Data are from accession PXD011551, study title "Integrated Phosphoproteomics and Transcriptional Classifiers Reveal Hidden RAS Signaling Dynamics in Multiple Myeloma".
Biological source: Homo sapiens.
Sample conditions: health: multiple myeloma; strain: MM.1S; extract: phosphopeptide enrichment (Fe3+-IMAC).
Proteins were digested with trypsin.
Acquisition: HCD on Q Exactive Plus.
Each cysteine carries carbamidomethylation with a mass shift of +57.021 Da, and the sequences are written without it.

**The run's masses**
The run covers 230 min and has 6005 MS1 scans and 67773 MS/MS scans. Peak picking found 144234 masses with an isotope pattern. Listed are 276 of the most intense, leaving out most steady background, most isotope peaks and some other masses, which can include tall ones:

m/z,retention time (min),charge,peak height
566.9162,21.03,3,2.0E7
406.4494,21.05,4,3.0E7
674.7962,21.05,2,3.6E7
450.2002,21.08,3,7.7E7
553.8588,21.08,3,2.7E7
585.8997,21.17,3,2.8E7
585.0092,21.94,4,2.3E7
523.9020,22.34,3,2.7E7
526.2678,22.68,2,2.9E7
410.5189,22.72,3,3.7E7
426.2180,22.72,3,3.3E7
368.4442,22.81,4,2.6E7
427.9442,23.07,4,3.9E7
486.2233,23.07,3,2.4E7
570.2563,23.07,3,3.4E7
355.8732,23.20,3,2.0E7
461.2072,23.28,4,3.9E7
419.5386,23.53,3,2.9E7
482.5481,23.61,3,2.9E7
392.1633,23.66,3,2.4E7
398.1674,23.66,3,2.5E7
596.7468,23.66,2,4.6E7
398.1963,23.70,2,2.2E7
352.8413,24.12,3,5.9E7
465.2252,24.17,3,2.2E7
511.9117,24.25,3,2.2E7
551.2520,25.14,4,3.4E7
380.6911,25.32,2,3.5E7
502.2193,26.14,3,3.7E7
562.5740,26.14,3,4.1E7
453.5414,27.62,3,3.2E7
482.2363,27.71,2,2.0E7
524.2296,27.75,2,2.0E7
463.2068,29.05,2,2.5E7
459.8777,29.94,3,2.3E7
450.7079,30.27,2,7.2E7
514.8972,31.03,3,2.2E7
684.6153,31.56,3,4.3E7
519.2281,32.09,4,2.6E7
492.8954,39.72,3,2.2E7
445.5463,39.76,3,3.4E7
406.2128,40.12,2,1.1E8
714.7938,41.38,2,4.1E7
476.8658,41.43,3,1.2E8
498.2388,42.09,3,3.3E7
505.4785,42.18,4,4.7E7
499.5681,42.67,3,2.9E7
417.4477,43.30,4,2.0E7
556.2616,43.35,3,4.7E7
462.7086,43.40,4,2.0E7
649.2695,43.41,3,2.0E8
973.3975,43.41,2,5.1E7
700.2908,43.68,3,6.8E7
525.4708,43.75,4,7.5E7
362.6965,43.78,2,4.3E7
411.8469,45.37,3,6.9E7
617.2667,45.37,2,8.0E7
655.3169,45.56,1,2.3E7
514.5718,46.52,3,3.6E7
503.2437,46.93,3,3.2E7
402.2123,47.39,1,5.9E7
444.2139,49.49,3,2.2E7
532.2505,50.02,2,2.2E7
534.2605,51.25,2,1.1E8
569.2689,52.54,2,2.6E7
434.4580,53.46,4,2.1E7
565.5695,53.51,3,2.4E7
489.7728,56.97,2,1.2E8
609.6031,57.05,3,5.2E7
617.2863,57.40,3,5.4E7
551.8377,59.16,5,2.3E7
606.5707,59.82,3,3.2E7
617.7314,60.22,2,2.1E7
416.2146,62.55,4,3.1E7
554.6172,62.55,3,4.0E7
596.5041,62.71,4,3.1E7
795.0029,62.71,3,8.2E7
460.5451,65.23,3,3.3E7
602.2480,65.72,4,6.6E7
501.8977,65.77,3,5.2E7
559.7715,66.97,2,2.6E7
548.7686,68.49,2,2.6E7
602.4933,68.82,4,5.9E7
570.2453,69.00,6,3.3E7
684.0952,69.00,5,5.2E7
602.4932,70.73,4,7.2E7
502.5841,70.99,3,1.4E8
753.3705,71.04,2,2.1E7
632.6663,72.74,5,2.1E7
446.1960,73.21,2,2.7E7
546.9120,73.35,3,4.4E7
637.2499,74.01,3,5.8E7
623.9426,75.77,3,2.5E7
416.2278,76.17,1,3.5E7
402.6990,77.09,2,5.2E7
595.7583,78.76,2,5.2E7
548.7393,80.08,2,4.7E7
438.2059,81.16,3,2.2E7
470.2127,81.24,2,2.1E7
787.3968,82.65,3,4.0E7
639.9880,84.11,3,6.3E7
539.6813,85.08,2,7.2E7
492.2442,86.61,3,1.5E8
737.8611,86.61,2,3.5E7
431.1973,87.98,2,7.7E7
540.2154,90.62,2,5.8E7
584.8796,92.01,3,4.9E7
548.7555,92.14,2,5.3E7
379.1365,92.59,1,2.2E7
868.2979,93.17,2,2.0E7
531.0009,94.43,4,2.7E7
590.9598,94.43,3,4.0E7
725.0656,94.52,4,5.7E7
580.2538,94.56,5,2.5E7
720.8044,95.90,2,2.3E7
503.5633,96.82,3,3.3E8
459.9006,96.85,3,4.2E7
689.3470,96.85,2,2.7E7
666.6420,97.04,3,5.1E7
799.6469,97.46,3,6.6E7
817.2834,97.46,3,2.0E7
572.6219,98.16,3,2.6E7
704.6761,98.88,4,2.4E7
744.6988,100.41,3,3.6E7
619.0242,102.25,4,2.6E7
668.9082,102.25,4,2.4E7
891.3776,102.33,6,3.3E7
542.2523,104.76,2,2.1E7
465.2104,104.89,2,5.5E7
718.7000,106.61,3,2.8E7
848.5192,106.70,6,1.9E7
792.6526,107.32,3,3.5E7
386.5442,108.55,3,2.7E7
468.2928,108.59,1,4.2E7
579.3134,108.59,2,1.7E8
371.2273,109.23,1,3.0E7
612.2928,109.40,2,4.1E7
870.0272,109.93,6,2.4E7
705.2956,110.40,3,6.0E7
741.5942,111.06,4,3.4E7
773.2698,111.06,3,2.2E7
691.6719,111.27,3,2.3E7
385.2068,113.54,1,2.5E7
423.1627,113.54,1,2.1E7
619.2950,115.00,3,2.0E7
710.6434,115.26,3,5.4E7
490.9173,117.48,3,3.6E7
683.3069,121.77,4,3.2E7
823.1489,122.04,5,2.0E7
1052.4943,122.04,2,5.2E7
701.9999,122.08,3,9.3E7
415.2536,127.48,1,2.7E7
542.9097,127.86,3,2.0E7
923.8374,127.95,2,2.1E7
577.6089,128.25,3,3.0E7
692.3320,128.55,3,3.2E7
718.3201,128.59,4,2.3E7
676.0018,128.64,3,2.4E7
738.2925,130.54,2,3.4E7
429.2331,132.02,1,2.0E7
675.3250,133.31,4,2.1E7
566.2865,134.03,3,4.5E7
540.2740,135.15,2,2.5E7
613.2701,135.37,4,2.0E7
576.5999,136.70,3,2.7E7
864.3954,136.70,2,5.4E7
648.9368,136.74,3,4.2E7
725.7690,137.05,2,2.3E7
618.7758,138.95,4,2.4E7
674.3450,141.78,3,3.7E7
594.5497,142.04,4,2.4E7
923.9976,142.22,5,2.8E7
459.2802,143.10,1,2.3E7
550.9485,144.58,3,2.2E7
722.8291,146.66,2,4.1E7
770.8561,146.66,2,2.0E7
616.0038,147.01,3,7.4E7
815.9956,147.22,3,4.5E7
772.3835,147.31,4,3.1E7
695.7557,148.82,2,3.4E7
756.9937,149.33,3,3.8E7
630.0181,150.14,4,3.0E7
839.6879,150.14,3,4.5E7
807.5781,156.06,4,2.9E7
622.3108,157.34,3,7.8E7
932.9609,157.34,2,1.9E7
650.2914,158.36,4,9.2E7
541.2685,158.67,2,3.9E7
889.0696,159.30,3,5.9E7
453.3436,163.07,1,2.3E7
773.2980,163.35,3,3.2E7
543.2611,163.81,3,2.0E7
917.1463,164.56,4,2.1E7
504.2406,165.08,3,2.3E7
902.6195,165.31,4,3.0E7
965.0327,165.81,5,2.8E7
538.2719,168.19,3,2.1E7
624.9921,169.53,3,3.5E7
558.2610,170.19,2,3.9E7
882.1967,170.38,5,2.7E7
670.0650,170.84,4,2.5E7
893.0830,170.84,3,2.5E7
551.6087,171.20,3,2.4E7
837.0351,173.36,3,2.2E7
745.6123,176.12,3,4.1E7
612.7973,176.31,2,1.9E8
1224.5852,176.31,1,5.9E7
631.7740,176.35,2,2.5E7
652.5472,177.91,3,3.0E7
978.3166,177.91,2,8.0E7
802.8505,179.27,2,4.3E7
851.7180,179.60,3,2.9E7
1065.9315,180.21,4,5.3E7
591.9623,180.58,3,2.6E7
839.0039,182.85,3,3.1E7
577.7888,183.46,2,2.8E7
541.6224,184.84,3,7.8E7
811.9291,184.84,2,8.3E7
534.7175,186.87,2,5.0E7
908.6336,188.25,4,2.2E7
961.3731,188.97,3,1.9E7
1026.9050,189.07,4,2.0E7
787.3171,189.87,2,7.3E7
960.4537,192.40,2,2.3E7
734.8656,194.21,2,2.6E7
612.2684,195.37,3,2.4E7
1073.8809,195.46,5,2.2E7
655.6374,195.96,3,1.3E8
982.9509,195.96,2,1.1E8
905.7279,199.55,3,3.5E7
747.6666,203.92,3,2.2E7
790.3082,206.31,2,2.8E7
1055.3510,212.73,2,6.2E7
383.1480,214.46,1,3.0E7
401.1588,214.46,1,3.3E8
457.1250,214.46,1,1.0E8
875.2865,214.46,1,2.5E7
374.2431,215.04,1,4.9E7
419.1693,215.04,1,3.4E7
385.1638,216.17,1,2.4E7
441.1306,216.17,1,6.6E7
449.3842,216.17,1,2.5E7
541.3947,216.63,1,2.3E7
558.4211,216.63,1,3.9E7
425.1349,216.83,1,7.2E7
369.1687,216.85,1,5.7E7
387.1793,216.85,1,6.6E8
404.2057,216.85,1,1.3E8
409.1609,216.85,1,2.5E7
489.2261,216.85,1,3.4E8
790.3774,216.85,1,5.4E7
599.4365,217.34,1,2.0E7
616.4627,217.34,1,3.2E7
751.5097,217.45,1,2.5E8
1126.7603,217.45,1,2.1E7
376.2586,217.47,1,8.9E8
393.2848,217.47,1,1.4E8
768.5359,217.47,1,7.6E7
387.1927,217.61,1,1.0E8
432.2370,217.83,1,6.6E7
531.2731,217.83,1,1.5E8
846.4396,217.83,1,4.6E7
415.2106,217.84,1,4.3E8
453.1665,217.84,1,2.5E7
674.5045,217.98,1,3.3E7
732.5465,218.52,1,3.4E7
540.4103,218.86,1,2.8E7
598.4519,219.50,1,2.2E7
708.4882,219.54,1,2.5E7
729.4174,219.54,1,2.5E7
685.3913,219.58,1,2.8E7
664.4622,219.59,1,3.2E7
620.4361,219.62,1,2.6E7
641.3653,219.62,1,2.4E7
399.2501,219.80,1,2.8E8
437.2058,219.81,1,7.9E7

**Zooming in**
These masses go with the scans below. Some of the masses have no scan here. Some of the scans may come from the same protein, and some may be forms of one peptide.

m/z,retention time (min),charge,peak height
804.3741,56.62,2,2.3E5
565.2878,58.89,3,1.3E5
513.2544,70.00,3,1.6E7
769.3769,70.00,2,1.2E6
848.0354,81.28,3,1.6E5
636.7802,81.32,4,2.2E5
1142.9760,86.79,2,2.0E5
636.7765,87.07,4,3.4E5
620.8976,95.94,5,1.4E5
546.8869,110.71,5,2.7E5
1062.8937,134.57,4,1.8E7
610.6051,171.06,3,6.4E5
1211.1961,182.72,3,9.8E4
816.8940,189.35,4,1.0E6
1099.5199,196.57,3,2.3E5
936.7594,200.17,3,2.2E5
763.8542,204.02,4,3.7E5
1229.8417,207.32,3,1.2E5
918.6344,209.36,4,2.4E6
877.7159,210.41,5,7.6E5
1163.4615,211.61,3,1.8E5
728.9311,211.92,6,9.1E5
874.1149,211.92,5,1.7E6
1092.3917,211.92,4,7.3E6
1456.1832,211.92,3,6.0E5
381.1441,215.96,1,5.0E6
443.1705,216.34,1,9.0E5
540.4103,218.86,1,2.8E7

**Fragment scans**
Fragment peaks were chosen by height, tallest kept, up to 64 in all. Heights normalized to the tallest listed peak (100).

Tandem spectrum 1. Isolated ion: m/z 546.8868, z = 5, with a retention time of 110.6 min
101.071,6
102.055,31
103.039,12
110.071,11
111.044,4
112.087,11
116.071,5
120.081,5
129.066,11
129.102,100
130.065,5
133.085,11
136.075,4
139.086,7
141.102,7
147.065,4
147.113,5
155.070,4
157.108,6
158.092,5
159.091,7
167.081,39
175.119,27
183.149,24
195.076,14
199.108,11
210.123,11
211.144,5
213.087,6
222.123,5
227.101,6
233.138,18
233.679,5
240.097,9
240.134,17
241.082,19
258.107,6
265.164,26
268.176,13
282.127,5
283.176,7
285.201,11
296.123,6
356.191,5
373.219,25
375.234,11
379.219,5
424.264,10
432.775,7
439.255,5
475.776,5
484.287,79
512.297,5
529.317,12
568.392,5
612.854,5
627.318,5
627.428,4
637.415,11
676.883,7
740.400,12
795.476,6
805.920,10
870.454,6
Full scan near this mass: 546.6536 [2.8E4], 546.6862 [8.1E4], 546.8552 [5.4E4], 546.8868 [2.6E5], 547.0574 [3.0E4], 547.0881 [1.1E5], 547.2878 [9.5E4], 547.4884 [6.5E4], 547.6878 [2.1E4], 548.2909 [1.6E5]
Explained peaks: 175.119 = y1 +R, 373.219 = y3 +PT, 529.317 = y4 +R, 265.164 = y4 2+, 379.219 = y6 2+ +LD, 484.287 = y8 2+ +PI, 612.854 = y10 2+ +EK, 676.883 = y11 2+ +Q, 805.920 = y13 2+ +EE, 870.454 = y14 2+ +E, 285.201 = b2 +KR, 568.392 = b5 +ILG, 157.108 = y1-H2O, 158.092 = y1-NH3, 356.191 = y3-NH3, 512.297 = y4-NH3, 627.318 = y5-NH3, 740.400 = y6-NH3, 475.776 = y8-NH3 2+, 268.176 = b2-NH3, 637.415 = b6-H2O, 795.476 = b8-H3PO4, 439.255 = int PILD, 101.071 = immonium Q, 102.055 = immonium E, 112.087 = immonium R-NH3
Possible sequences:
1) KRILGSAS(+79.97)PEEEQEKPILDRPTR via the M+1 peak (0.65)
2) KRILGS(+79.97)ASPEEEQEKPILDRPTR via the M+1 peak (0.35)
The fragments leave the site open.
From: SUZ RNA-binding domain-containing (SZRD1, Q7Z422)

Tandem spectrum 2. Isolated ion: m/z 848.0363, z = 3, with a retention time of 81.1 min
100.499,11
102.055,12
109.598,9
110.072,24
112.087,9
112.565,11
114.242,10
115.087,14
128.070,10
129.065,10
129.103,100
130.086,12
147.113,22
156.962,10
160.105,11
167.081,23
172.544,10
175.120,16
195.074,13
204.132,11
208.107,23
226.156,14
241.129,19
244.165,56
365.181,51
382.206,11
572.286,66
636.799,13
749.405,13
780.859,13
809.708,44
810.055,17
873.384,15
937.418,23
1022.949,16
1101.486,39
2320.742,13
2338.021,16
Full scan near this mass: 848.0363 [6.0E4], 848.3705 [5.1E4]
Explained peaks: 147.113 = y1 +K, 244.165 = y2 +P, 572.286 = b10 2+, 636.799 = b11 2+ +E, 873.384 = b16 2+, 937.418 = b17 2+ +Q, 1022.949 = b19 2+ +NG, 129.103 = y1-H2O, 130.086 = y1-NH3, 1101.486 = y11-H3PO4, 241.129 = b2-NH3, 102.055 = immonium E, 112.087 = immonium R-NH3
Possible sequences:
1) TRWLNSGRGDEASEEGQNGSS(+79.97)PK (0.70)
2) TRWLNSGRGDEASEEGQNGS(+79.97)SPK (0.20)
The fragments leave the site open.
From: Alpha-adducin (ADD1, P35611)

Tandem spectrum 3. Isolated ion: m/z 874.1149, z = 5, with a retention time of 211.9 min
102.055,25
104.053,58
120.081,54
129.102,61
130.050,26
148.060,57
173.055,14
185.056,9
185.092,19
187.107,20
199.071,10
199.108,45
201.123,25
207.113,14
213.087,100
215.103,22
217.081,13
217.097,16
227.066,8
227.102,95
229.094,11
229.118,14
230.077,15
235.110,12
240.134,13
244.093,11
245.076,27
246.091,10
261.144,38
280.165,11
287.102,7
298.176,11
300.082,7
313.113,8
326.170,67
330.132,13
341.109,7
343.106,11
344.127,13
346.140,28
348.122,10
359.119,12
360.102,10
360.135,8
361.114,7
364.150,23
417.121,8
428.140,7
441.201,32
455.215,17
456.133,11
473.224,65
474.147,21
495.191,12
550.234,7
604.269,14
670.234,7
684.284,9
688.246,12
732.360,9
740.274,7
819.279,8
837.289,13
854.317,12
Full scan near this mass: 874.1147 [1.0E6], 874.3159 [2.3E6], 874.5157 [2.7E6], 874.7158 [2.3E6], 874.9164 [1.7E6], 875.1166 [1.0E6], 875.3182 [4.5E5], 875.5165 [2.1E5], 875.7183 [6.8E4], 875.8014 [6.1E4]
Explained peaks: 148.060 = y1 +E, 261.144 = y2 +L, 473.224 = y4 +PD, 604.269 = y5 +M, 732.360 = y6 +K, 235.110 = b2 +FS, 364.150 = b3 +E, 495.191 = b4 +M, 740.274 = b6 +MN, 854.317 = b7 +N, 130.050 = y1-H2O, 455.215 = y4-H2O, 217.097 = b2-H2O, 346.140 = b3-H2O, 837.289 = b7-NH3, 207.113 = a2, 230.077 = int GGD, 244.093 = int DGA, 246.091 = int MGG, 326.170 = int DLP, 330.132 = int DVD, 344.127 = int MPD, 348.122 = int SEM, 359.119 = int GGDE, 360.102 = int DED, 360.135 = int MNN, 441.201 = int PEVD, 102.055 = immonium E, 104.053 = immonium M, 120.081 = immonium F
Possible sequences:
1) FSEMMNNMGGDEDVDLPEVDGADDDS(+79.97)QDS(+79.97)DDEKMPDLE (0.90)
From: Prostaglandin E synthase 3 (PTGES3, Q15185)

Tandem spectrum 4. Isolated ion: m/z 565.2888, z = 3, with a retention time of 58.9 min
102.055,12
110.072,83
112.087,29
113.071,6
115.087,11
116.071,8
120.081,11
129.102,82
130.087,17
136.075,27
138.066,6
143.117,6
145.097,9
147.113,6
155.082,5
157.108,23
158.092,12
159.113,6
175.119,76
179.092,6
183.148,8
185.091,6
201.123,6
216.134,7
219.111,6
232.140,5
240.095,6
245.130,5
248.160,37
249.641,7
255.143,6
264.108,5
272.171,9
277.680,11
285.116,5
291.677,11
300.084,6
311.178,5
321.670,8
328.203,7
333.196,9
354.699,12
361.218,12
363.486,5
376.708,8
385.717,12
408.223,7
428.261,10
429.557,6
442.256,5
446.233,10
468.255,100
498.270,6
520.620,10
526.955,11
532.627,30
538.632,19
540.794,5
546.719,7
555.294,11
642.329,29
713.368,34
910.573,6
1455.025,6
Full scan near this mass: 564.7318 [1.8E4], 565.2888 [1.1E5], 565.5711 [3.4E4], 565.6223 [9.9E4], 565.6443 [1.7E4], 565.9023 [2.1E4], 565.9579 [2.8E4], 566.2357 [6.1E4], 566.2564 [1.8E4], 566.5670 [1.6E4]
Explained peaks: 175.119 = y1 +R, 361.218 = y3 +SV, 498.270 = y4 +H, 249.641 = y4 2+, 555.294 = y5 +G, 642.329 = y6 +S, 321.670 = y6 2+, 713.368 = y7 +A, 157.108 = b2 2+ +RR, 158.092 = y1-NH3, 248.160 = b4-H3PO4 2+, 291.677 = b5-H3PO4 2+, 385.717 = b7-H3PO4 2+, 442.256 = b8-H3PO4 2+, 532.627 = prec-H3PO4 3+, 201.123 = int SL, 110.072 = immonium H, 112.087 = immonium R-NH3
Possible sequences:
1) RRLS(+79.97)STSLASGHSVR (0.80)
2) RRLSS(+79.97)TSLASGHSVR (0.10)
The fragments leave the site open.
From: Serine/threonine-protein kinase D2 (PRKD2, Q9BZL6)

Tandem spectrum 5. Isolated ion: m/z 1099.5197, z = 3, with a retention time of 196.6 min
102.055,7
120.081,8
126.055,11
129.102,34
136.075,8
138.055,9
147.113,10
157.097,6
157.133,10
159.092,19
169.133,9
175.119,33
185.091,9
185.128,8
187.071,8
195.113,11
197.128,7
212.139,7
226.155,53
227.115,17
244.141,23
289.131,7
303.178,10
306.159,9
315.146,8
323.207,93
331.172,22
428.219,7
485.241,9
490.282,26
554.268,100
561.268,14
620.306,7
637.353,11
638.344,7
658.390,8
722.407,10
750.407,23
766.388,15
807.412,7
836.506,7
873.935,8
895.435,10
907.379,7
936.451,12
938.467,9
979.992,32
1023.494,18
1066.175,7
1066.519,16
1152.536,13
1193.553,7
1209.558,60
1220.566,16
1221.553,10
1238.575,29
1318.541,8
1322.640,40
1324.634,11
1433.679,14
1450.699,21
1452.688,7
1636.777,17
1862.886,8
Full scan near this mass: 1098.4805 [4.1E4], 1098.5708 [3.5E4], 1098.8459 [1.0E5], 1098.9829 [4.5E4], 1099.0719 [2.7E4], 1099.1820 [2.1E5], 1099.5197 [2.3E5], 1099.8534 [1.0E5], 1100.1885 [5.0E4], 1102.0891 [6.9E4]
Explained peaks: 175.119 = y1 +R, 306.159 = y2 +M, 490.282 = y4 +AL, 766.388 = y6 +FE, 895.435 = y7 +E, 1023.494 = y8 +Q, 1152.536 = y9 +E, 1209.558 = y10 +G, 1322.640 = y11 +I, 1450.699 = y12 +Q, 1636.777 = y13 +W, 979.992 = y16 2+ +PPK, 244.141 = b2 +SR, 331.172 = b3 +S, 485.241 = b5 +PG, 289.131 = y2-NH3, 1433.679 = y12-NH3, 227.115 = b2-NH3, 554.268 = b6-H3PO4, 807.412 = b9-H3PO4, 936.451 = b10-H3PO4, 1238.575 = b14-H3PO4, 1318.541 = b14-H2O, 873.935 = b18-H3PO4 2+, 303.178 = a3, 129.102 = int VG-CO, 157.097 = int VG, 157.133 = int AL-CO, 169.133 = int PV-CO, 185.091 = int SP, 185.128 = int AL, 187.071 = int GE, 195.113 = int PP, 197.128 = int PV, 226.155 = int PK, 315.146 = int WQ, 323.207 = int PPK, 102.055 = immonium E, 120.081 = immonium F, 159.092 = immonium W
Possible sequences:
1) SRSPGS(+79.97)PVGEGTGSPPKWQIGEQEFEALMR via the M+2 peak (0.95)
From: Alpha-adducin (ADD1, P35611)

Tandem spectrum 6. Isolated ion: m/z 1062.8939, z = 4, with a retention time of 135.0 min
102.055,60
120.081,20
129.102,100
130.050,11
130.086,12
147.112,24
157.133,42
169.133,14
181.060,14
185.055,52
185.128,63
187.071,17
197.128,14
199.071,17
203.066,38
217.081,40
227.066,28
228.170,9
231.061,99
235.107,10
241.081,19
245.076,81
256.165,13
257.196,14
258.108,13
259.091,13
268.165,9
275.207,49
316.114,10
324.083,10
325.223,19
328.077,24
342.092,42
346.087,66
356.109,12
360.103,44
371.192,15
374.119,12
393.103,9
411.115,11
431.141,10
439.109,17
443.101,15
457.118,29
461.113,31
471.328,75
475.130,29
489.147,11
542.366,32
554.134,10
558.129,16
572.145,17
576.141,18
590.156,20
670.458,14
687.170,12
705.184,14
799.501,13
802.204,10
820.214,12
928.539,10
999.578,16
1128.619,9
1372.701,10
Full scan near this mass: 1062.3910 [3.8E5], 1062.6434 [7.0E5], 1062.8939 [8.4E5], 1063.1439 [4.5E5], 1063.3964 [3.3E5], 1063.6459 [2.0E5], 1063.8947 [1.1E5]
Explained peaks: no assignments
Possible sequences: none found

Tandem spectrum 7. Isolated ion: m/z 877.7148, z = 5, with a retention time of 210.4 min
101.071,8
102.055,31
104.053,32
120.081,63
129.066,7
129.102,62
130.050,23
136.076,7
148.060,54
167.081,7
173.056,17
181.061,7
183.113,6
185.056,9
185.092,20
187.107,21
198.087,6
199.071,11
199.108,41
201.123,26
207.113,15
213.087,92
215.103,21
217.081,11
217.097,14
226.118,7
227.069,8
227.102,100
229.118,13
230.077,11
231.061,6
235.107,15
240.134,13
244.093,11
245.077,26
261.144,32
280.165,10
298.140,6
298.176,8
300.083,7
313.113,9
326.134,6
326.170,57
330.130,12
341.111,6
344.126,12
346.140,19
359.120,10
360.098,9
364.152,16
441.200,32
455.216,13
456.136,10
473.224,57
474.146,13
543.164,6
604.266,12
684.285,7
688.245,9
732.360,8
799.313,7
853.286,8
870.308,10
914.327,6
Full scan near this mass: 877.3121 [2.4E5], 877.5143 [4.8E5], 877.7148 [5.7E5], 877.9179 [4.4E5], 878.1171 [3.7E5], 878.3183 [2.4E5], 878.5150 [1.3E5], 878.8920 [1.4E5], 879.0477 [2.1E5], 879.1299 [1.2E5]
Explained peaks: 148.060 = y1 +E, 261.144 = y2 +L, 473.224 = y4 +PD, 604.266 = y5 +M, 732.360 = y6 +K, 235.107 = b2 +FS, 364.152 = b3 +E, 870.308 = b7, 130.050 = y1-H2O, 455.216 = y4-H2O, 217.097 = b2-H2O, 346.140 = b3-H2O, 853.286 = b7-NH3, 207.113 = a2, 230.077 = int GGD, 244.093 = int DGA, 326.170 = int DLP, 330.130 = int DVD, 344.126 = int MPD, 359.120 = int GGDE, 441.200 = int PEVD, 101.071 = immonium Q, 102.055 = immonium E, 104.053 = immonium M, 120.081 = immonium F
Possible sequences:
1) FSEMM(+15.99)NNMGGDEDVDLPEVDGADDDS(+79.97)QDS(+79.97)DDEKMPDLE via the M+2 peak (0.40)
2) FSEM(+15.99)MNNMGGDEDVDLPEVDGADDDS(+79.97)QDS(+79.97)DDEKMPDLE via the M+2 peak (0.15)
3) none of these (0.45)
The fragments leave the site open.
From: Prostaglandin E synthase 3 (PTGES3, Q15185), if the peptide is right

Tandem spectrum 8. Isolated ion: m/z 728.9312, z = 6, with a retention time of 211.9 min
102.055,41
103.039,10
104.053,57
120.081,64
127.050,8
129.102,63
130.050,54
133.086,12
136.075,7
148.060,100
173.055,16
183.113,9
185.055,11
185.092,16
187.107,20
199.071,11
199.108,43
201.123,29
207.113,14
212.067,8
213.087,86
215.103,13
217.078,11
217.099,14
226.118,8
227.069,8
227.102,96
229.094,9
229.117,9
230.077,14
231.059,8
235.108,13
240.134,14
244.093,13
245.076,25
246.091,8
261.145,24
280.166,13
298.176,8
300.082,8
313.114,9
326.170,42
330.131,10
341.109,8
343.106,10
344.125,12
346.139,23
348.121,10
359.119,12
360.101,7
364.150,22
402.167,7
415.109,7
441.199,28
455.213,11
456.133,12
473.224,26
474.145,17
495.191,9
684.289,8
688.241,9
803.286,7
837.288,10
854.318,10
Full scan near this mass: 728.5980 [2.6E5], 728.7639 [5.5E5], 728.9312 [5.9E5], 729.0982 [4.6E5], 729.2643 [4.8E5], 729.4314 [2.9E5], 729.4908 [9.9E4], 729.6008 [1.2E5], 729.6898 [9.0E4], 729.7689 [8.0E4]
Explained peaks: 148.060 = y1 +E, 261.145 = y2 +L, 473.224 = y4 +PD, 235.108 = b2 +FS, 364.150 = b3 +E, 495.191 = b4 +M, 854.318 = b7 +MNN, 130.050 = y1-H2O, 455.213 = y4-H2O, 217.099 = b2-H2O, 346.139 = b3-H2O, 837.288 = b7-NH3, 207.113 = a2, 230.077 = int GGD, 244.093 = int DGA, 246.091 = int MGG, 326.170 = int DLP, 330.131 = int DVD, 344.125 = int MPD, 348.121 = int SEM, 359.119 = int GGDE, 360.101 = int DED, 441.199 = int PEVD, 102.055 = immonium E, 104.053 = immonium M, 120.081 = immonium F
Possible sequences:
1) FSEMMNNMGGDEDVDLPEVDGADDDS(+79.97)QDS(+79.97)DDEKMPDLE via the M+2 peak (0.60)
2) none of these (0.40)
From: Prostaglandin E synthase 3 (PTGES3, Q15185), if the peptide is right

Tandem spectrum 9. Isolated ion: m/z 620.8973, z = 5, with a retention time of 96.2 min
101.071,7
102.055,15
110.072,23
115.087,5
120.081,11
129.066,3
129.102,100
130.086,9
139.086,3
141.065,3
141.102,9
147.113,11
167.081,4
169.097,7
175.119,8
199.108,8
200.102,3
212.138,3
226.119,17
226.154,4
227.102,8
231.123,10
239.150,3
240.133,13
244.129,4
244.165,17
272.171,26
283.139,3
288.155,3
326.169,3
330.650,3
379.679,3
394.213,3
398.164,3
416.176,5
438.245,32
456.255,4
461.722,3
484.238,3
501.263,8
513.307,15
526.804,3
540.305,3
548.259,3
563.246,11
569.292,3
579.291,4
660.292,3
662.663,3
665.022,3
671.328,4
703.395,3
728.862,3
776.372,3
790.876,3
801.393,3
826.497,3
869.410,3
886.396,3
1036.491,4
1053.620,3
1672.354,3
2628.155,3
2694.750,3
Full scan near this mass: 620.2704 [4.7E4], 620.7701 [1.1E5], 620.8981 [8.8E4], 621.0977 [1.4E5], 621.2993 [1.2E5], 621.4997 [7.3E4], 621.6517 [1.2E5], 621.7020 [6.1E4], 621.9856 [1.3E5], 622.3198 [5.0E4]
Explained peaks: 175.119 = y1 +R, 272.171 = y2 +P, 416.176 = b4, 563.246 = b5 +F, 660.292 = b6 +P, 330.650 = b6 2+, 438.245 = y4-H3PO4, 288.155 = y5-H3PO4 2+, 703.395 = y6-H3PO4, 1036.491 = y9-H3PO4, 671.328 = y12-H3PO4 2+, 283.139 = b3-H2O, 398.164 = b4-H2O, 240.133 = int PAA, 101.071 = immonium Q, 110.072 = immonium H, 120.081 = immonium F
Possible sequences:
1) GDKDFPPAAAQVAHQKPHASMDKHPS(+79.97)PR (0.80)
2) GDKDFPPAAAQVAHQKPHAS(+79.97)MDKHPSPR (0.05)
The fragments leave the site open.
From: Death-associated protein 1 (DAP, P51397)

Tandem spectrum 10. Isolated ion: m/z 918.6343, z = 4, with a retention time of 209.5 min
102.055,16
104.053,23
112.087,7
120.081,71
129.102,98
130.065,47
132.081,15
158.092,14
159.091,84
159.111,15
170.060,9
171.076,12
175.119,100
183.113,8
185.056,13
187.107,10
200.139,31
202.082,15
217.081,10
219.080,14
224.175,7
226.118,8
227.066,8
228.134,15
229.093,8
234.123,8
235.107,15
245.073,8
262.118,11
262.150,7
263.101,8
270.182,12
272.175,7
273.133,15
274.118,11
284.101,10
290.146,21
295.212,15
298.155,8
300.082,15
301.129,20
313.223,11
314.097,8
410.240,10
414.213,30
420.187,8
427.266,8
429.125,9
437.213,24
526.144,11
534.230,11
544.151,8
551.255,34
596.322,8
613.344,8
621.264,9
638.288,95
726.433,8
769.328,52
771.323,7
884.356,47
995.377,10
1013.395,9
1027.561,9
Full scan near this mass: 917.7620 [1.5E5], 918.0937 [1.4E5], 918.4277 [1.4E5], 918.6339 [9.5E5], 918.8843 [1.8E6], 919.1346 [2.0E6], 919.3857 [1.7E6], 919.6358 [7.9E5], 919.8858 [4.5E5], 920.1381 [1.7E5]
Explained peaks: 175.119 = y1 +R, 290.146 = y2 +D, 437.213 = y3 +F, 551.255 = y4 +N, 638.288 = y5 +S, 769.328 = y6 +M, 884.356 = y7 +D, 1013.395 = y8 +E, 200.139 = b2 +AK, 313.223 = b3 +L, 427.266 = b4 +N, 613.344 = b5 +W, 726.433 = b6 +L, 1027.561 = b9 +SVD, 158.092 = y1-NH3, 420.187 = y3-NH3, 534.230 = y4-NH3, 621.264 = y5-NH3, 183.113 = b2-NH3, 295.212 = b3-H2O, 410.240 = b4-NH3, 596.322 = b5-NH3, 159.111 = int SV-CO, 187.107 = int SV, 202.082 = int SN, 219.080 = int MS, 228.134 = int LN, 229.093 = int NN, 234.123 = int FN-CO, 235.107 = int DF-CO, 262.118 = int FN, 263.101 = int DF, 273.133 = int NW-CO, 301.129 = int NW, 414.213 = int LNW, 102.055 = immonium E, 104.053 = immonium M, 112.087 = immonium R-NH3, 120.081 = immonium F, 159.091 = immonium W
Possible sequences:
1) AKLNWLSVDFNNWKDWEDDS(+79.97)DEDMSNFDR (0.55)
2) AKLNWLS(+79.97)VDFNNWKDWEDDSDEDMSNFDR (0.45)
The fragments leave the site open.
From: Prostaglandin E synthase 3 (PTGES3, Q15185)

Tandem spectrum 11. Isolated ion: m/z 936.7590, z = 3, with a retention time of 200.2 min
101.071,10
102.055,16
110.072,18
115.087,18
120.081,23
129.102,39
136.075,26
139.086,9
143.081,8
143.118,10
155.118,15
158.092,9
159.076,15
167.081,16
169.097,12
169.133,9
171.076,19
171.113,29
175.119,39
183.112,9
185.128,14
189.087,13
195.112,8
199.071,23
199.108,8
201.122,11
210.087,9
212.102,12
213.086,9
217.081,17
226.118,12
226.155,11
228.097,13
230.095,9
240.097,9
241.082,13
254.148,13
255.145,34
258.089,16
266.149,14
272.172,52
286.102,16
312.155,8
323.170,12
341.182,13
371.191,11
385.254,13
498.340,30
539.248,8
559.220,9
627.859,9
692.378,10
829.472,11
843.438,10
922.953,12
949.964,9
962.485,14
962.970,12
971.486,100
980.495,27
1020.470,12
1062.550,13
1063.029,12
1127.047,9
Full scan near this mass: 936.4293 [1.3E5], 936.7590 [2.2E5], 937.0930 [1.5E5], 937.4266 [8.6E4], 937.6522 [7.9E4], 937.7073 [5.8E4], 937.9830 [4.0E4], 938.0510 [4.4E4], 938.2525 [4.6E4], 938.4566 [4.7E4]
Explained peaks: 175.119 = y1 +R, 272.172 = y2 +P, 385.254 = y3 +L, 498.340 = y4 +L, 829.472 = y7 +TTE, 1020.470 = y17 2+, 171.113 = b2 +LG, 158.092 = y1-NH3, 255.145 = y2-NH3, 627.859 = y11-H3PO4 2+, 692.378 = y12-H3PO4 2+, 922.953 = y16-H3PO4 2+, 971.486 = y17-H3PO4 2+, 254.148 = b3-H2O, 341.182 = b4-H3PO4, 143.118 = a2, 559.220 = int PCTAE, 102.055 = immonium E
Possible sequences:
1) LGTS(+79.97)ESLPCTAEELS(+79.97)RSTTELLPR via the M+1 peak (0.15)
2) LGTSES(+79.97)LPCTAEELS(+79.97)RSTTELLPR via the M+1 peak (0.15)
3) LGTS(+79.97)ESLPCTAEELSRS(+79.97)TTELLPR via the M+1 peak (0.15)
4) LGTSES(+79.97)LPCTAEELSRS(+79.97)TTELLPR via the M+1 peak (0.15)
5) none of these (0.40)
The fragments leave the site open.
From: Serine/threonine-protein kinase D2 (PRKD2, Q9BZL6), if the peptide is right

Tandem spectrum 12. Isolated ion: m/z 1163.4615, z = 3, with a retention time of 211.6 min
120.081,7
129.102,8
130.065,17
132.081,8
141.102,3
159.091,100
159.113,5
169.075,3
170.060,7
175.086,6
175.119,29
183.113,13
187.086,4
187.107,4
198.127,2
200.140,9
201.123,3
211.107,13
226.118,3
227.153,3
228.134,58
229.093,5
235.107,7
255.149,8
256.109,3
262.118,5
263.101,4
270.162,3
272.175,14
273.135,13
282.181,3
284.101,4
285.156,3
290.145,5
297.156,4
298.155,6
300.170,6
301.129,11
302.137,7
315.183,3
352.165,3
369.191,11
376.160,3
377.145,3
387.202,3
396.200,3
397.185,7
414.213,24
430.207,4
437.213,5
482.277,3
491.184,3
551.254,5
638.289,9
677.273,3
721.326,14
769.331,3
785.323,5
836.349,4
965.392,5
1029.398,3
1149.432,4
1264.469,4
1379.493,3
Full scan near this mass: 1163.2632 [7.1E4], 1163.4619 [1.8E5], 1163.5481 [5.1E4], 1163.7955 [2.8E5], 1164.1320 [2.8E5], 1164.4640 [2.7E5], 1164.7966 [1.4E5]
Explained peaks: 175.119 = y1 +R, 290.145 = y2 +D, 437.213 = y3 +F, 551.254 = y4 +N, 638.289 = y5 +S, 785.323 = y6 +M(+15.99), 1029.398 = y8 +ED, 228.134 = b2 +LN, 414.213 = b3 +W, 721.326 = y6-CH4SO, 836.349 = y7-CH4SO, 965.392 = y8-CH4SO, 1379.493 = y21-H2O 2+, 211.107 = b2-NH3, 396.200 = b3-H2O, 397.185 = b3-NH3, 200.140 = a2, 159.113 = int SV-CO, 183.113 = int LS-H2O, 187.107 = int SV, 201.123 = int LS, 229.093 = int NN, 235.107 = int DF-CO, 262.118 = int FN, 263.101 = int DF, 272.175 = int WL-CO, 273.135 = int NW-CO, 300.170 = int WL, 301.129 = int NW, 315.183 = int WK, 369.191 = int WLS-H2O, 376.160 = int FNN, 377.145 = int DFN, 387.202 = int WLS, 430.207 = int WKD, 491.184 = int DFNN, 120.081 = immonium F, 159.091 = immonium W
Possible sequences:
1) LNWLSVDFNNWKDWEDDS(+79.97)DEDM(+15.99)SNFDR (0.85)
2) none of these (0.15)
From: Prostaglandin E synthase 3 (PTGES3, Q15185)

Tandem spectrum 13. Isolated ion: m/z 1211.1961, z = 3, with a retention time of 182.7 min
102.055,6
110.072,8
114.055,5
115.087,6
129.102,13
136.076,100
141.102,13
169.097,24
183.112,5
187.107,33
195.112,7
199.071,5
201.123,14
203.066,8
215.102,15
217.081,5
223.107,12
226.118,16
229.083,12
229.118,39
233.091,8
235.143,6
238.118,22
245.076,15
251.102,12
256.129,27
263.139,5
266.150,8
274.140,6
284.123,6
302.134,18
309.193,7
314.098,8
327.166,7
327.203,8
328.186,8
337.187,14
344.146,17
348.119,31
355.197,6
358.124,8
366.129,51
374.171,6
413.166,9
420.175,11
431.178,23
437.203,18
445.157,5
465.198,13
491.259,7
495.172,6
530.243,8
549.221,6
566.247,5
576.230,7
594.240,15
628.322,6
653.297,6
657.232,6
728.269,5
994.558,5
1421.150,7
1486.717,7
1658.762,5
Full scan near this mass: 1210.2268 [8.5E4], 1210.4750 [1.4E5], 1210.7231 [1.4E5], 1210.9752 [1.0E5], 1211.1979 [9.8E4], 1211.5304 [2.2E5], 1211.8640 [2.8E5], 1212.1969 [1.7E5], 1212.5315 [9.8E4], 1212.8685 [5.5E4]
Explained peaks: 251.102 = b2 +YS, 366.129 = b3 +D, 465.198 = b4 +V, 594.240 = b5 +E, 129.102 = y1-H2O, 491.259 = y4-H3PO4, 628.322 = y5-H3PO4, 994.558 = y8-H3PO4, 1486.717 = y13-H3PO4, 1658.762 = y15-H3PO4, 1421.150 = y27-H3PO4 2+, 233.091 = b2-H2O, 348.119 = b3-H2O, 576.230 = b5-H2O, 223.107 = a2, 437.203 = a4, 566.247 = a5, 238.118 = int PAS-H2O, 256.129 = int PAS, 284.123 = int SDV-H2O, 302.134 = int SDV, 328.186 = int VEV, 344.146 = int DVE, 355.197 = int VPAS, 431.178 = int SDVE, 102.055 = immonium E, 110.072 = immonium H, 136.076 = immonium Y
Possible sequences:
1) YSDVEVPASVTGYSFASDGDSGTCSPLRHS(+79.97)FQK (0.85)
2) none of these (0.15)
From: Alpha-adducin (ADD1, P35611)

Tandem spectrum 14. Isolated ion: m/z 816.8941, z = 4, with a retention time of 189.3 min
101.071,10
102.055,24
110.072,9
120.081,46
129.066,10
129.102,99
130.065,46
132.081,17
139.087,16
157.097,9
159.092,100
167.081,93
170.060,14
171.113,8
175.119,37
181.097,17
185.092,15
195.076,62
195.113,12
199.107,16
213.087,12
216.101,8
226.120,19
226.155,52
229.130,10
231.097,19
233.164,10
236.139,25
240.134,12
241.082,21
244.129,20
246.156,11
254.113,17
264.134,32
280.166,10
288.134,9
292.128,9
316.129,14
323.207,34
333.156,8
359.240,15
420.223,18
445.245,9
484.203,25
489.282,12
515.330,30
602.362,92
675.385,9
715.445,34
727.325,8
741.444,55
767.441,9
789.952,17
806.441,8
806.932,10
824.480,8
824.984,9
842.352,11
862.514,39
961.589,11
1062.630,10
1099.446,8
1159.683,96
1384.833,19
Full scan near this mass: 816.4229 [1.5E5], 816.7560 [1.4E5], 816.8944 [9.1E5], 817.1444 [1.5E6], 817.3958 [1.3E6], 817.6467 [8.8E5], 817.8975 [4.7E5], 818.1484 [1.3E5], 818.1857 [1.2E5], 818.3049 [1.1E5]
Explained peaks: 175.119 = y1 +R, 246.156 = y2 +A, 359.240 = y3 +I, 515.330 = y5 +GV, 602.362 = y6 +S, 715.445 = y7 +I, 862.514 = y8 +F, 961.589 = y9 +V, 1062.630 = y10 +T, 1159.683 = y11 +P, 1384.833 = y13 +PK, 741.444 = y14 2+ +P, 229.130 = y2-NH3, 824.480 = y16-H3PO4 2+, 241.082 = b2-H2O, 185.092 = b3-H2O 2+, 484.203 = b4-H2O, 727.325 = b6-H2O, 842.352 = b7-H2O, 1099.446 = b9-H2O, 102.055 = a1, 231.097 = a2, 129.102 = int GV-CO, 157.097 = int GV, 171.113 = int PT-CO, 181.097 = int PT-H2O, 195.113 = int PP, 199.107 = int PT, 226.155 = int PK, 244.129 = int KD, 288.134 = int EW-CO, 316.129 = int EW, 323.207 = int PPK, 445.245 = int PTVF, 101.071 = immonium Q, 120.081 = immonium F, 159.092 = immonium W, 824.984 = y16-H3PO4 2+ M+1
Possible sequences:
1) EEKDKDDQEWESPS(+79.97)PPKPTVFISGVIAR (0.70)
2) EEKDKDDQEWES(+79.97)PSPPKPTVFISGVIAR (0.20)
The fragments leave the site open.
From: Death-associated protein 1 (DAP, P51397)

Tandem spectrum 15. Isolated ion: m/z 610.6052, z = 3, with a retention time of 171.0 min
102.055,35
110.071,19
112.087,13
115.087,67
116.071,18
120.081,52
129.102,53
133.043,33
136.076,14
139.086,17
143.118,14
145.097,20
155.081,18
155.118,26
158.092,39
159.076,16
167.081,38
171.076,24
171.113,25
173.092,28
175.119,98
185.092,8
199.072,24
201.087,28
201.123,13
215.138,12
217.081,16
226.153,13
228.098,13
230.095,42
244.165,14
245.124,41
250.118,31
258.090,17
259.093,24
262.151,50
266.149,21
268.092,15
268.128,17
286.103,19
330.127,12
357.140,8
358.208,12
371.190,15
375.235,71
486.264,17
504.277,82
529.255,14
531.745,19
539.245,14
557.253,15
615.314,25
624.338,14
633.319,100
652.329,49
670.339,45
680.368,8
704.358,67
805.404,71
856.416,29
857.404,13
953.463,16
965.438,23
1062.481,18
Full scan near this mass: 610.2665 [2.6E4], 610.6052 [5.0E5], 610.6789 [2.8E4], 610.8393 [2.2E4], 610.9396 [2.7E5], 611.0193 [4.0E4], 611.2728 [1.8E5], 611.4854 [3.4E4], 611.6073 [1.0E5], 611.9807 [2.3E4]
Explained peaks: 175.119 = y1 +R, 262.151 = y2 +S, 375.235 = y3 +L, 504.277 = y4 +E, 633.319 = y5 +E, 704.358 = y6 +A, 805.404 = y7 +T, 965.438 = y8 +C, 1062.481 = y9 +P, 531.745 = y9 2+, 171.113 = b2 +LG, 158.092 = y1-NH3, 245.124 = y2-NH3, 358.208 = y3-NH3, 486.264 = y4-H2O, 615.314 = y5-H2O, 557.253 = b6-H3PO4, 670.339 = b7-H3PO4, 143.118 = a2, 244.165 = a3, 145.097 = int TA-CO, 155.081 = int TA-H2O, 159.076 = int GT, 173.092 = int TA, 199.072 = int SE-H2O, 201.087 = int AE, 201.123 = int LS, 217.081 = int SE, 230.095 = int PC-CO, 258.090 = int PC, 259.093 = int EE, 330.127 = int AEE, 102.055 = immonium E, 112.087 = immonium R-NH3, 133.043 = immonium C(cam)
Possible sequences:
1) LGTSES(+79.97)LPCTAEELSR (0.50)
2) LGTS(+79.97)ESLPCTAEELSR (0.30)
3) LGT(+79.97)SESLPCTAEELSR (0.15)
The fragments leave the site open.
From: Serine/threonine-protein kinase D2 (PRKD2, Q9BZL6)

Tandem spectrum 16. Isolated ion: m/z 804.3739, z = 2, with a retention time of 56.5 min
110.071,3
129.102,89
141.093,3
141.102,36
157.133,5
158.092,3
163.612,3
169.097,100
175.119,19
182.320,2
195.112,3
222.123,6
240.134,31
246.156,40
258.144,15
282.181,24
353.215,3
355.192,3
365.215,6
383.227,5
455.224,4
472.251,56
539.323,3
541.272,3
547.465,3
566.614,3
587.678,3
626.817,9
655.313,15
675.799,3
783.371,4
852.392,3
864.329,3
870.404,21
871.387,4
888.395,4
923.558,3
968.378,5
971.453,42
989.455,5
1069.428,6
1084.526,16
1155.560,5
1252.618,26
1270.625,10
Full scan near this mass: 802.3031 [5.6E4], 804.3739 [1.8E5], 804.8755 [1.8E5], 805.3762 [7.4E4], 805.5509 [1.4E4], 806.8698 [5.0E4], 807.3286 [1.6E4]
Explained peaks: 175.119 = y1 +R, 246.156 = y2 +A, 472.251 = y4 +PE, 968.378 = y8, 1069.428 = y9 +T, 675.799 = y12 2+ +PAI, 258.144 = b2 +KE, 355.192 = b3 +P, 539.323 = b5 +AI, 158.092 = y1-NH3, 455.224 = y4-NH3, 541.272 = y5-H3PO4, 655.313 = y6-H3PO4, 783.371 = y7-H3PO4, 864.329 = y7-NH3, 870.404 = y8-H3PO4, 971.453 = y9-H3PO4, 1084.526 = y10-H3PO4, 1155.560 = y11-H3PO4, 1252.618 = y12-H3PO4, 626.817 = y12-H3PO4 2+, 240.134 = b2-H2O, 141.102 = int PA-CO, 169.097 = int PA, 282.181 = int PAI, 383.227 = int PAIT
Possible sequences:
1) KEPAITSQNS(+79.97)PEAR (0.99)
From: Transcription elongation factor A protein 1 (TCEA1, P23193)

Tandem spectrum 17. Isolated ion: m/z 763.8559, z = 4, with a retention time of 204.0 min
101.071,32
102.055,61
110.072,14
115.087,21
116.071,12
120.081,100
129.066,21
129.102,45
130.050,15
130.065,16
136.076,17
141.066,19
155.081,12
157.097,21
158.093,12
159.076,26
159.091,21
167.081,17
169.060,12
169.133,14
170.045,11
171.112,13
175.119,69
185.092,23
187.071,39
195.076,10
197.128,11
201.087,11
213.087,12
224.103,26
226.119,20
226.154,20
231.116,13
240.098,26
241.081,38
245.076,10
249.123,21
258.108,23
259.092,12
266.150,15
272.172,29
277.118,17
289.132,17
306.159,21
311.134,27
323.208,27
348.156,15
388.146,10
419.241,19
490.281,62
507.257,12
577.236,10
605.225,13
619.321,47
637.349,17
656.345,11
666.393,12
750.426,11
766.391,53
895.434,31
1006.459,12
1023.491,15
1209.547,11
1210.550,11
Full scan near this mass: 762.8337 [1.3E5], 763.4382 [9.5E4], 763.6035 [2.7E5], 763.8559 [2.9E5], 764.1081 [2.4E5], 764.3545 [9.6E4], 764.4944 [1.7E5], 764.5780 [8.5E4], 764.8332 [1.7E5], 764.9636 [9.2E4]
Explained peaks: 175.119 = y1 +R, 306.159 = y2 +M, 419.241 = y3 +L, 490.281 = y4 +A, 619.321 = y5 +E, 766.391 = y6 +F, 895.434 = y7 +E, 1023.491 = y8 +Q, 1209.547 = y10 +GE, 185.092 = b2 +SP, 158.093 = y1-NH3, 289.132 = y2-NH3, 1006.459 = y8-NH3, 167.081 = b2-H2O, 224.103 = b3-H2O, 311.134 = b4-H3PO4, 507.257 = b6-H3PO4, 157.097 = a2, 141.066 = int GT-H2O, 155.081 = int PG, 159.076 = int GT, 169.060 = int GE-H2O, 169.133 = int PV-CO, 171.112 = int IG, 187.071 = int GE, 197.128 = int PV, 201.087 = int EA, 226.154 = int PK, 240.098 = int EQ-H2O, 249.123 = int EF-CO, 258.108 = int EQ, 277.118 = int EF, 323.208 = int PPK, 348.156 = int FEA, 637.349 = int PPKWQ, 750.426 = int PPKWQI, 101.071 = immonium Q, 102.055 = immonium E, 120.081 = immonium F, 159.091 = immonium W, 1210.550 = y10 M+1
Possible sequences:
1) SPGS(+79.97)PVGEGTGSPPKWQIGEQEFEALMR via the M+1 peak (0.35)
2) S(+79.97)PGSPVGEGTGSPPKWQIGEQEFEALMR via the M+1 peak (0.25)
3) SPGSPVGEGTGS(+79.97)PPKWQIGEQEFEALMR via the M+1 peak (0.25)
4) none of these (0.15)
The fragments leave the site open.
From: Alpha-adducin (ADD1, P35611)

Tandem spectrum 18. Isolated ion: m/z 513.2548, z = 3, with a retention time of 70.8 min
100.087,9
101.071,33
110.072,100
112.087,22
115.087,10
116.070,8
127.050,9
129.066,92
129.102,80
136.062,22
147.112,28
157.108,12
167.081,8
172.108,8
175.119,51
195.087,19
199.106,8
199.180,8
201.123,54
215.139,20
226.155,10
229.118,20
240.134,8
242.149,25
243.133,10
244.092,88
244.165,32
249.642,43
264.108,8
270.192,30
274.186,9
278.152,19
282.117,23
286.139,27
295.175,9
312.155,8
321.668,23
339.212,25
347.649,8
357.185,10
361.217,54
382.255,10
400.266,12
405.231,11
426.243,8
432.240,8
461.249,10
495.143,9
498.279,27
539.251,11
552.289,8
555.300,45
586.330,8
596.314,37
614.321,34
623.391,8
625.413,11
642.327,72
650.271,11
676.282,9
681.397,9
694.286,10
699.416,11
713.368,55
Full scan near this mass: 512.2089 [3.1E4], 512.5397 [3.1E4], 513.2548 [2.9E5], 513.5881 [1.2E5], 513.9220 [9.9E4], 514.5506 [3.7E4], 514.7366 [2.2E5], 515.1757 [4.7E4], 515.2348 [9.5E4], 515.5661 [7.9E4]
Explained peaks: 175.119 = y1 +R, 274.186 = y2 +V, 361.217 = y3 +S, 498.279 = y4 +H, 249.642 = y4 2+, 555.300 = y5 +G, 278.152 = y5 2+, 642.327 = y6 +S, 321.668 = y6 2+, 713.368 = y7 +A, 357.185 = y7 2+, 270.192 = b2 +RL, 157.108 = y1-H2O, 172.108 = y3-H2O 2+, 339.212 = b3-H3PO4, 426.243 = b4-H3PO4, 614.321 = b6-H3PO4, 694.286 = b6-H2O, 347.649 = b6-H2O 2+, 195.087 = int GH, 201.123 = int SL, 264.108 = int SGH-H2O, 282.117 = int SGH, 110.072 = immonium H, 112.087 = immonium R-NH3
Possible sequences:
1) RLS(+79.97)STSLASGHSVR (0.45)
2) RLSS(+79.97)TSLASGHSVR (0.25)
3) RLSST(+79.97)SLASGHSVR (0.15)
4) RLSSTS(+79.97)LASGHSVR (0.15)
The fragments leave the site open.
From: Serine/threonine-protein kinase D2 (PRKD2, Q9BZL6)

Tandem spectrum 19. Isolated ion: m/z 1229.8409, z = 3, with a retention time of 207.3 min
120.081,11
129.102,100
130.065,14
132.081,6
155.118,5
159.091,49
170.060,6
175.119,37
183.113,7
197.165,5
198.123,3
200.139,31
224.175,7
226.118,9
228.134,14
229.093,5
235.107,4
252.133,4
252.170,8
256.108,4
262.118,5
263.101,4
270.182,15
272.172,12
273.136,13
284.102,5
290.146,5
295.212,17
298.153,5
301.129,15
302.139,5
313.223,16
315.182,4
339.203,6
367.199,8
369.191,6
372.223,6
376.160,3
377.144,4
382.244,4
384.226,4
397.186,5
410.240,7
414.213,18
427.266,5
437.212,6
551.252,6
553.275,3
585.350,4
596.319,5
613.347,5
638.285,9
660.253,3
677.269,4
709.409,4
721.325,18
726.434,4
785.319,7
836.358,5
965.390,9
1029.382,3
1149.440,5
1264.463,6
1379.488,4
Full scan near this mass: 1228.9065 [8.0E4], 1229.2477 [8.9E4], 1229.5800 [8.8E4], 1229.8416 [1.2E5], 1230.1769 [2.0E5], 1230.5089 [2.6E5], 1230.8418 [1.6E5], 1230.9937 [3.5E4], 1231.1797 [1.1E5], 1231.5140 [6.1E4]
Compared with scan 12, this peptide measures about 199.14 Da heavier. Recurring here: that scan's y1, y2, y3, y4, y5, y6 and y8. Moved by the same mass: scan 12's b2 to 427.266 (b4 here), b3 to 613.347 (b5 here).
Explained peaks: 175.119 = y1 +R, 290.146 = y2 +D, 437.212 = y3 +F, 551.252 = y4 +N, 638.285 = y5 +S, 785.319 = y6 +M(+15.99), 1029.382 = y8 +ED, 200.139 = b2 +AK, 313.223 = b3 +L, 427.266 = b4 +N, 613.347 = b5 +W, 726.434 = b6 +L, 721.325 = y6-CH4SO, 836.358 = y7-CH4SO, 965.390 = y8-CH4SO, 1379.488 = y21-H2O 2+, 183.113 = b2-NH3, 295.212 = b3-H2O, 410.240 = b4-NH3, 596.319 = b5-NH3, 709.409 = b6-NH3, 585.350 = a5, 376.160 = int FNN, 377.144 = int DFN, 414.213 = int LNW, 120.081 = immonium F, 159.091 = immonium W
Possible sequences:
1) AKLNWLSVDFNNWKDWEDDS(+79.97)DEDM(+15.99)SNFDR (0.75)
2) AKLNWLS(+79.97)VDFNNWKDWEDDSDEDM(+15.99)SNFDR (0.15)
The fragments leave the site open.
From: Prostaglandin E synthase 3 (PTGES3, Q15185)

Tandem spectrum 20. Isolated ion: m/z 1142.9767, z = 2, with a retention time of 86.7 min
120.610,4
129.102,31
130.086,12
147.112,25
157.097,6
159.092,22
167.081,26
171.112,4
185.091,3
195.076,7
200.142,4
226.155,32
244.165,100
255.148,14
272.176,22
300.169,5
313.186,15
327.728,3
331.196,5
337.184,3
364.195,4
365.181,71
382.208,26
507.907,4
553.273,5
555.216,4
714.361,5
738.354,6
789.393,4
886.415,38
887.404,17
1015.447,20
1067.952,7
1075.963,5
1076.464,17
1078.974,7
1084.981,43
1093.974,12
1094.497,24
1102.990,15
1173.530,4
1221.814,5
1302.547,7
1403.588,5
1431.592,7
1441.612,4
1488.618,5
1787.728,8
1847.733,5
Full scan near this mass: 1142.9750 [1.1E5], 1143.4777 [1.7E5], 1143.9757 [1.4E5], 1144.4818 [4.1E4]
Explained peaks: 147.112 = y1 +K, 244.165 = y2 +P, 331.196 = y3 +S, 555.216 = y5 +GS(+79.97), 300.169 = b2 +WL, 714.361 = b6, 886.415 = b8 +GD, 1015.447 = b9 +E, 1173.530 = b11 +AS, 1302.547 = b12 +E, 1431.592 = b13 +E, 1488.618 = b14 +G, 1787.728 = b17 +QNG, 129.102 = y1-H2O, 130.086 = y1-NH3, 226.155 = y2-H2O, 313.186 = y3-H2O, 272.176 = a2, 1093.974 = prec-H3PO4 2+, 157.097 = int SP-CO, 167.081 = int SP-H2O, 185.091 = int SP, 159.092 = immonium W
Possible sequences:
1) WLNSGRGDEASEEGQNGS(+79.97)SPK (0.55)
2) WLNSGRGDEASEEGQNGSS(+79.97)PK (0.45)
The fragments leave the site open.
From: Alpha-adducin (ADD1, P35611)

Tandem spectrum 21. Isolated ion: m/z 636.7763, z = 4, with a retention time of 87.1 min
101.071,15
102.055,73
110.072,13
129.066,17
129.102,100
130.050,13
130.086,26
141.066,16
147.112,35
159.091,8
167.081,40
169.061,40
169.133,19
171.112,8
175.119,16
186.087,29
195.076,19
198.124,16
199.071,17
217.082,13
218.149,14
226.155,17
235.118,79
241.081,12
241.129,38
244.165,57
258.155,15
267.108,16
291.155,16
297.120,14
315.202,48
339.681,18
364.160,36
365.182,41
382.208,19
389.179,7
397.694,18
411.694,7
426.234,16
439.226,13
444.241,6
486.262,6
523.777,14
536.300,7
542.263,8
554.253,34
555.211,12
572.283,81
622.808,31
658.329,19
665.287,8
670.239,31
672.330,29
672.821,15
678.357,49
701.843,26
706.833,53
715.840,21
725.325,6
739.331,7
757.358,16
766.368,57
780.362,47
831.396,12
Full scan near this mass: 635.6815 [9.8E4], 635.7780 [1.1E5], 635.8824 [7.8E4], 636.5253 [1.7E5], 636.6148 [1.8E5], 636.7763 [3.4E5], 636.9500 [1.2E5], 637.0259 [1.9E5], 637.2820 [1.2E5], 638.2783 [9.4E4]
Explained peaks: 147.112 = y1 +K, 244.165 = y2 +P, 555.211 = y5 +GS(+79.97)S, 670.239 = y6 +N(+0.98), 258.155 = b2 +TR, 444.241 = b3 +W, 486.262 = b8 2+, 572.283 = b10 2+ +GD, 672.330 = b12 2+ +EA, 715.840 = b13 2+ +S, 780.362 = b14 2+ +E, 129.102 = y1-H2O, 130.086 = y1-NH3, 226.155 = y2-H2O, 241.129 = b2-NH3, 706.833 = b13-H2O 2+, 101.071 = immonium Q, 102.055 = immonium E, 159.091 = immonium W
Possible sequences:
1) TRWLNSGRGDEASEEGQN(+0.98)GS(+79.97)SPK via the M+1 peak (0.85)
2) none of these (0.15)
From: Alpha-adducin (ADD1, P35611)

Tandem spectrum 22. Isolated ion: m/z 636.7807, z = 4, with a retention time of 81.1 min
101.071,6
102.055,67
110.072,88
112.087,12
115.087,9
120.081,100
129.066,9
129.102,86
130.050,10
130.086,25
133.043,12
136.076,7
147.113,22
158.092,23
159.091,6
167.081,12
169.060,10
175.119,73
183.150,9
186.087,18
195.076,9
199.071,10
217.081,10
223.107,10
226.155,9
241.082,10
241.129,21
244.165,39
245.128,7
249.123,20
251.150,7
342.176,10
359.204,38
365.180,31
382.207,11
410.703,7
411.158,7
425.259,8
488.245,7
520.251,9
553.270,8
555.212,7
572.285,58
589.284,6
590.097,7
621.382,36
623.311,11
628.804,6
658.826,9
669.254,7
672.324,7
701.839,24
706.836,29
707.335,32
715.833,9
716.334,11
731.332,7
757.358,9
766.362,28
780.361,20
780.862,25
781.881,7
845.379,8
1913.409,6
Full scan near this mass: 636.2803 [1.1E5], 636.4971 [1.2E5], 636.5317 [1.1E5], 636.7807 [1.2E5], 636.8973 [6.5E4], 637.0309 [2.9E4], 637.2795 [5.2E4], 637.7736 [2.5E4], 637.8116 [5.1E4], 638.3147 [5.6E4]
Explained peaks: 147.113 = y1 +K, 244.165 = y2 +P, 411.158 = y3 +S(+79.97), 555.212 = y5 +GS, 669.254 = y6 +N, 572.285 = b10 2+, 672.324 = b12 2+ +EA, 715.833 = b13 2+ +S, 780.361 = b14 2+ +E, 129.102 = y1-H2O, 130.086 = y1-NH3, 226.155 = y2-H2O, 241.129 = b2-NH3, 706.836 = b13-H2O 2+, 707.335 = b13-NH3 2+, 101.071 = immonium Q, 102.055 = immonium E, 112.087 = immonium R-NH3, 159.091 = immonium W, 716.334 = b13 2+ M+1, 780.862 = b14 2+ M+1
Possible sequences:
1) TRWLNSGRGDEASEEGQNGSS(+79.97)PK via the M+2 peak (0.75)
2) TRWLNSGRGDEASEEGQNGS(+79.97)SPK via the M+2 peak (0.10)
3) none of these (0.15)
The fragments leave the site open.
From: Alpha-adducin (ADD1, P35611)

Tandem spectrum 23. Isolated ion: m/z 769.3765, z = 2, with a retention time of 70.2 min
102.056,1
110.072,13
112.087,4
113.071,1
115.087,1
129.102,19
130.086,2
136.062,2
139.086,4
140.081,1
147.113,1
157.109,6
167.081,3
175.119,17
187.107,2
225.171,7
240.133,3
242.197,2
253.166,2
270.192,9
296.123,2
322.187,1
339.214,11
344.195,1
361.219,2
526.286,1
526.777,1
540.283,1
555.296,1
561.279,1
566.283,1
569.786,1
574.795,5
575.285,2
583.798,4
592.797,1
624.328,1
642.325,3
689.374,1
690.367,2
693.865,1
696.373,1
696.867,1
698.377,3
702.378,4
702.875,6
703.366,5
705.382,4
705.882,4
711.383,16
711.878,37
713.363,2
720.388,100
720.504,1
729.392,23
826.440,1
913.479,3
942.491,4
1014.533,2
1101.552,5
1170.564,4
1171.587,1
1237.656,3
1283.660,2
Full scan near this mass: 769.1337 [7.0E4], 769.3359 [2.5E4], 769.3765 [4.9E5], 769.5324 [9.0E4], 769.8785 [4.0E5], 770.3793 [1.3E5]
Explained peaks: 175.119 = y1 +R, 361.219 = y3 +SV, 555.296 = y5 +GH, 642.325 = y6 +S, 713.363 = y7 +A, 826.440 = y8 +L, 913.479 = y9 +S, 1014.533 = y10 +T, 1101.552 = y11 +S, 270.192 = b2 +RL, 157.109 = y1-H2O, 344.195 = y3-NH3, 624.328 = y6-H2O, 1170.564 = y12-H3PO4, 1283.660 = y13-H3PO4, 253.166 = b2-NH3, 339.214 = b3-H3PO4, 942.491 = b10-H3PO4, 540.283 = b11-H3PO4 2+, 583.798 = b12-H3PO4 2+, 242.197 = a2, 720.388 = prec-H3PO4 2+, 187.107 = int SV, 110.072 = immonium H, 112.087 = immonium R-NH3
Possible sequences:
1) RLS(+79.97)STSLASGHSVR (0.98)
From: Serine/threonine-protein kinase D2 (PRKD2, Q9BZL6)

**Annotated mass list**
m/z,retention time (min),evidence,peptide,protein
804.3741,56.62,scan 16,KEPAITSQNS(+79.97)PEAR,TCEA1
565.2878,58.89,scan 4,RRLS(+79.97)STSLASGHSVR (site uncertain),PRKD2
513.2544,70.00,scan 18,RLS(+79.97)STSLASGHSVR (site uncertain),PRKD2
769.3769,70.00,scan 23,RLS(+79.97)STSLASGHSVR,PRKD2
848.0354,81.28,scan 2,TRWLNSGRGDEASEEGQNGSS(+79.97)PK (site uncertain),ADD1
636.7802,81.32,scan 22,TRWLNSGRGDEASEEGQNGSS(+79.97)PK via the M+2 peak (site uncertain),ADD1
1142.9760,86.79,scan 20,WLNSGRGDEASEEGQNGS(+79.97)SPK (site uncertain),ADD1
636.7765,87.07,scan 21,TRWLNSGRGDEASEEGQN(+0.98)GS(+79.97)SPK via the M+1 peak,ADD1
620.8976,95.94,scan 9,GDKDFPPAAAQVAHQKPHASMDKHPS(+79.97)PR (site uncertain),DAP
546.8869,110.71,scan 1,KRILGSAS(+79.97)PEEEQEKPILDRPTR via the M+1 peak (site uncertain),SZRD1
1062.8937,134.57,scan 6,unknown,-
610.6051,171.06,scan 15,LGTSES(+79.97)LPCTAEELSR (site uncertain),PRKD2
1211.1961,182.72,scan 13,YSDVEVPASVTGYSFASDGDSGTCSPLRHS(+79.97)FQK,ADD1
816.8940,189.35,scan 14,EEKDKDDQEWESPS(+79.97)PPKPTVFISGVIAR (site uncertain),DAP
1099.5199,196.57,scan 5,SRSPGS(+79.97)PVGEGTGSPPKWQIGEQEFEALMR via the M+2 peak,ADD1
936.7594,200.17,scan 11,LGTS(+79.97)ESLPCTAEELS(+79.97)RSTTELLPR via the M+1 peak (only a guess),"PRKD2, if the peptide is right"
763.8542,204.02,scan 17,SPGS(+79.97)PVGEGTGSPPKWQIGEQEFEALMR via the M+1 peak (site uncertain),ADD1
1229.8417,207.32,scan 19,AKLNWLSVDFNNWKDWEDDS(+79.97)DEDM(+15.99)SNFDR (site uncertain),PTGES3
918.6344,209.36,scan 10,AKLNWLSVDFNNWKDWEDDS(+79.97)DEDMSNFDR (site uncertain),PTGES3
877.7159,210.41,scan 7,FSEMM(+15.99)NNMGGDEDVDLPEVDGADDDS(+79.97)QDS(+79.97)DDEKMPDLE via the M+2 peak (only a guess),"PTGES3, if the peptide is right"
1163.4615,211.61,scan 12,LNWLSVDFNNWKDWEDDS(+79.97)DEDM(+15.99)SNFDR,PTGES3
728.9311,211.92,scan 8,FSEMMNNMGGDEDVDLPEVDGADDDS(+79.97)QDS(+79.97)DDEKMPDLE via the M+2 peak (uncertain),"PTGES3, if the peptide is right"
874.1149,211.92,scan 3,FSEMMNNMGGDEDVDLPEVDGADDDS(+79.97)QDS(+79.97)DDEKMPDLE,PTGES3
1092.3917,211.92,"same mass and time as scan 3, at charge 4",FSEMMNNMGGDEDVDLPEVDGADDDS(+79.97)QDS(+79.97)DDEKMPDLE,PTGES3
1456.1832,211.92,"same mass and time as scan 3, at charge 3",FSEMMNNMGGDEDVDLPEVDGADDDS(+79.97)QDS(+79.97)DDEKMPDLE,PTGES3
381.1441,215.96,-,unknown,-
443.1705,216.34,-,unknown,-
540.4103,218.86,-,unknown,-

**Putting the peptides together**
- Scans 2, 5, 13, 17, 20, 21 and 22: 5 peptides of Alpha-adducin (ADD1, P35611). These scans cover residues 353-382, 407-439 and 445-467 of its 737 residues.
- Scans 3, 10, 12 and 19: 3 peptides of Prostaglandin E synthase 3 (PTGES3, Q15185). These scans cover residues 94-160 of its 160 residues. Scans 7 and 8 may belong here too.
- Scans 4, 15, 18 and 23: 3 peptides of Serine/threonine-protein kinase D2 (PRKD2, Q9BZL6). These scans cover residues 194-224 of its 878 residues. Scan 11 may belong here too.
- Scans 9 and 14: 2 peptides of Death-associated protein 1 (DAP, P51397). These scans cover residues 38-93 of its 102 residues.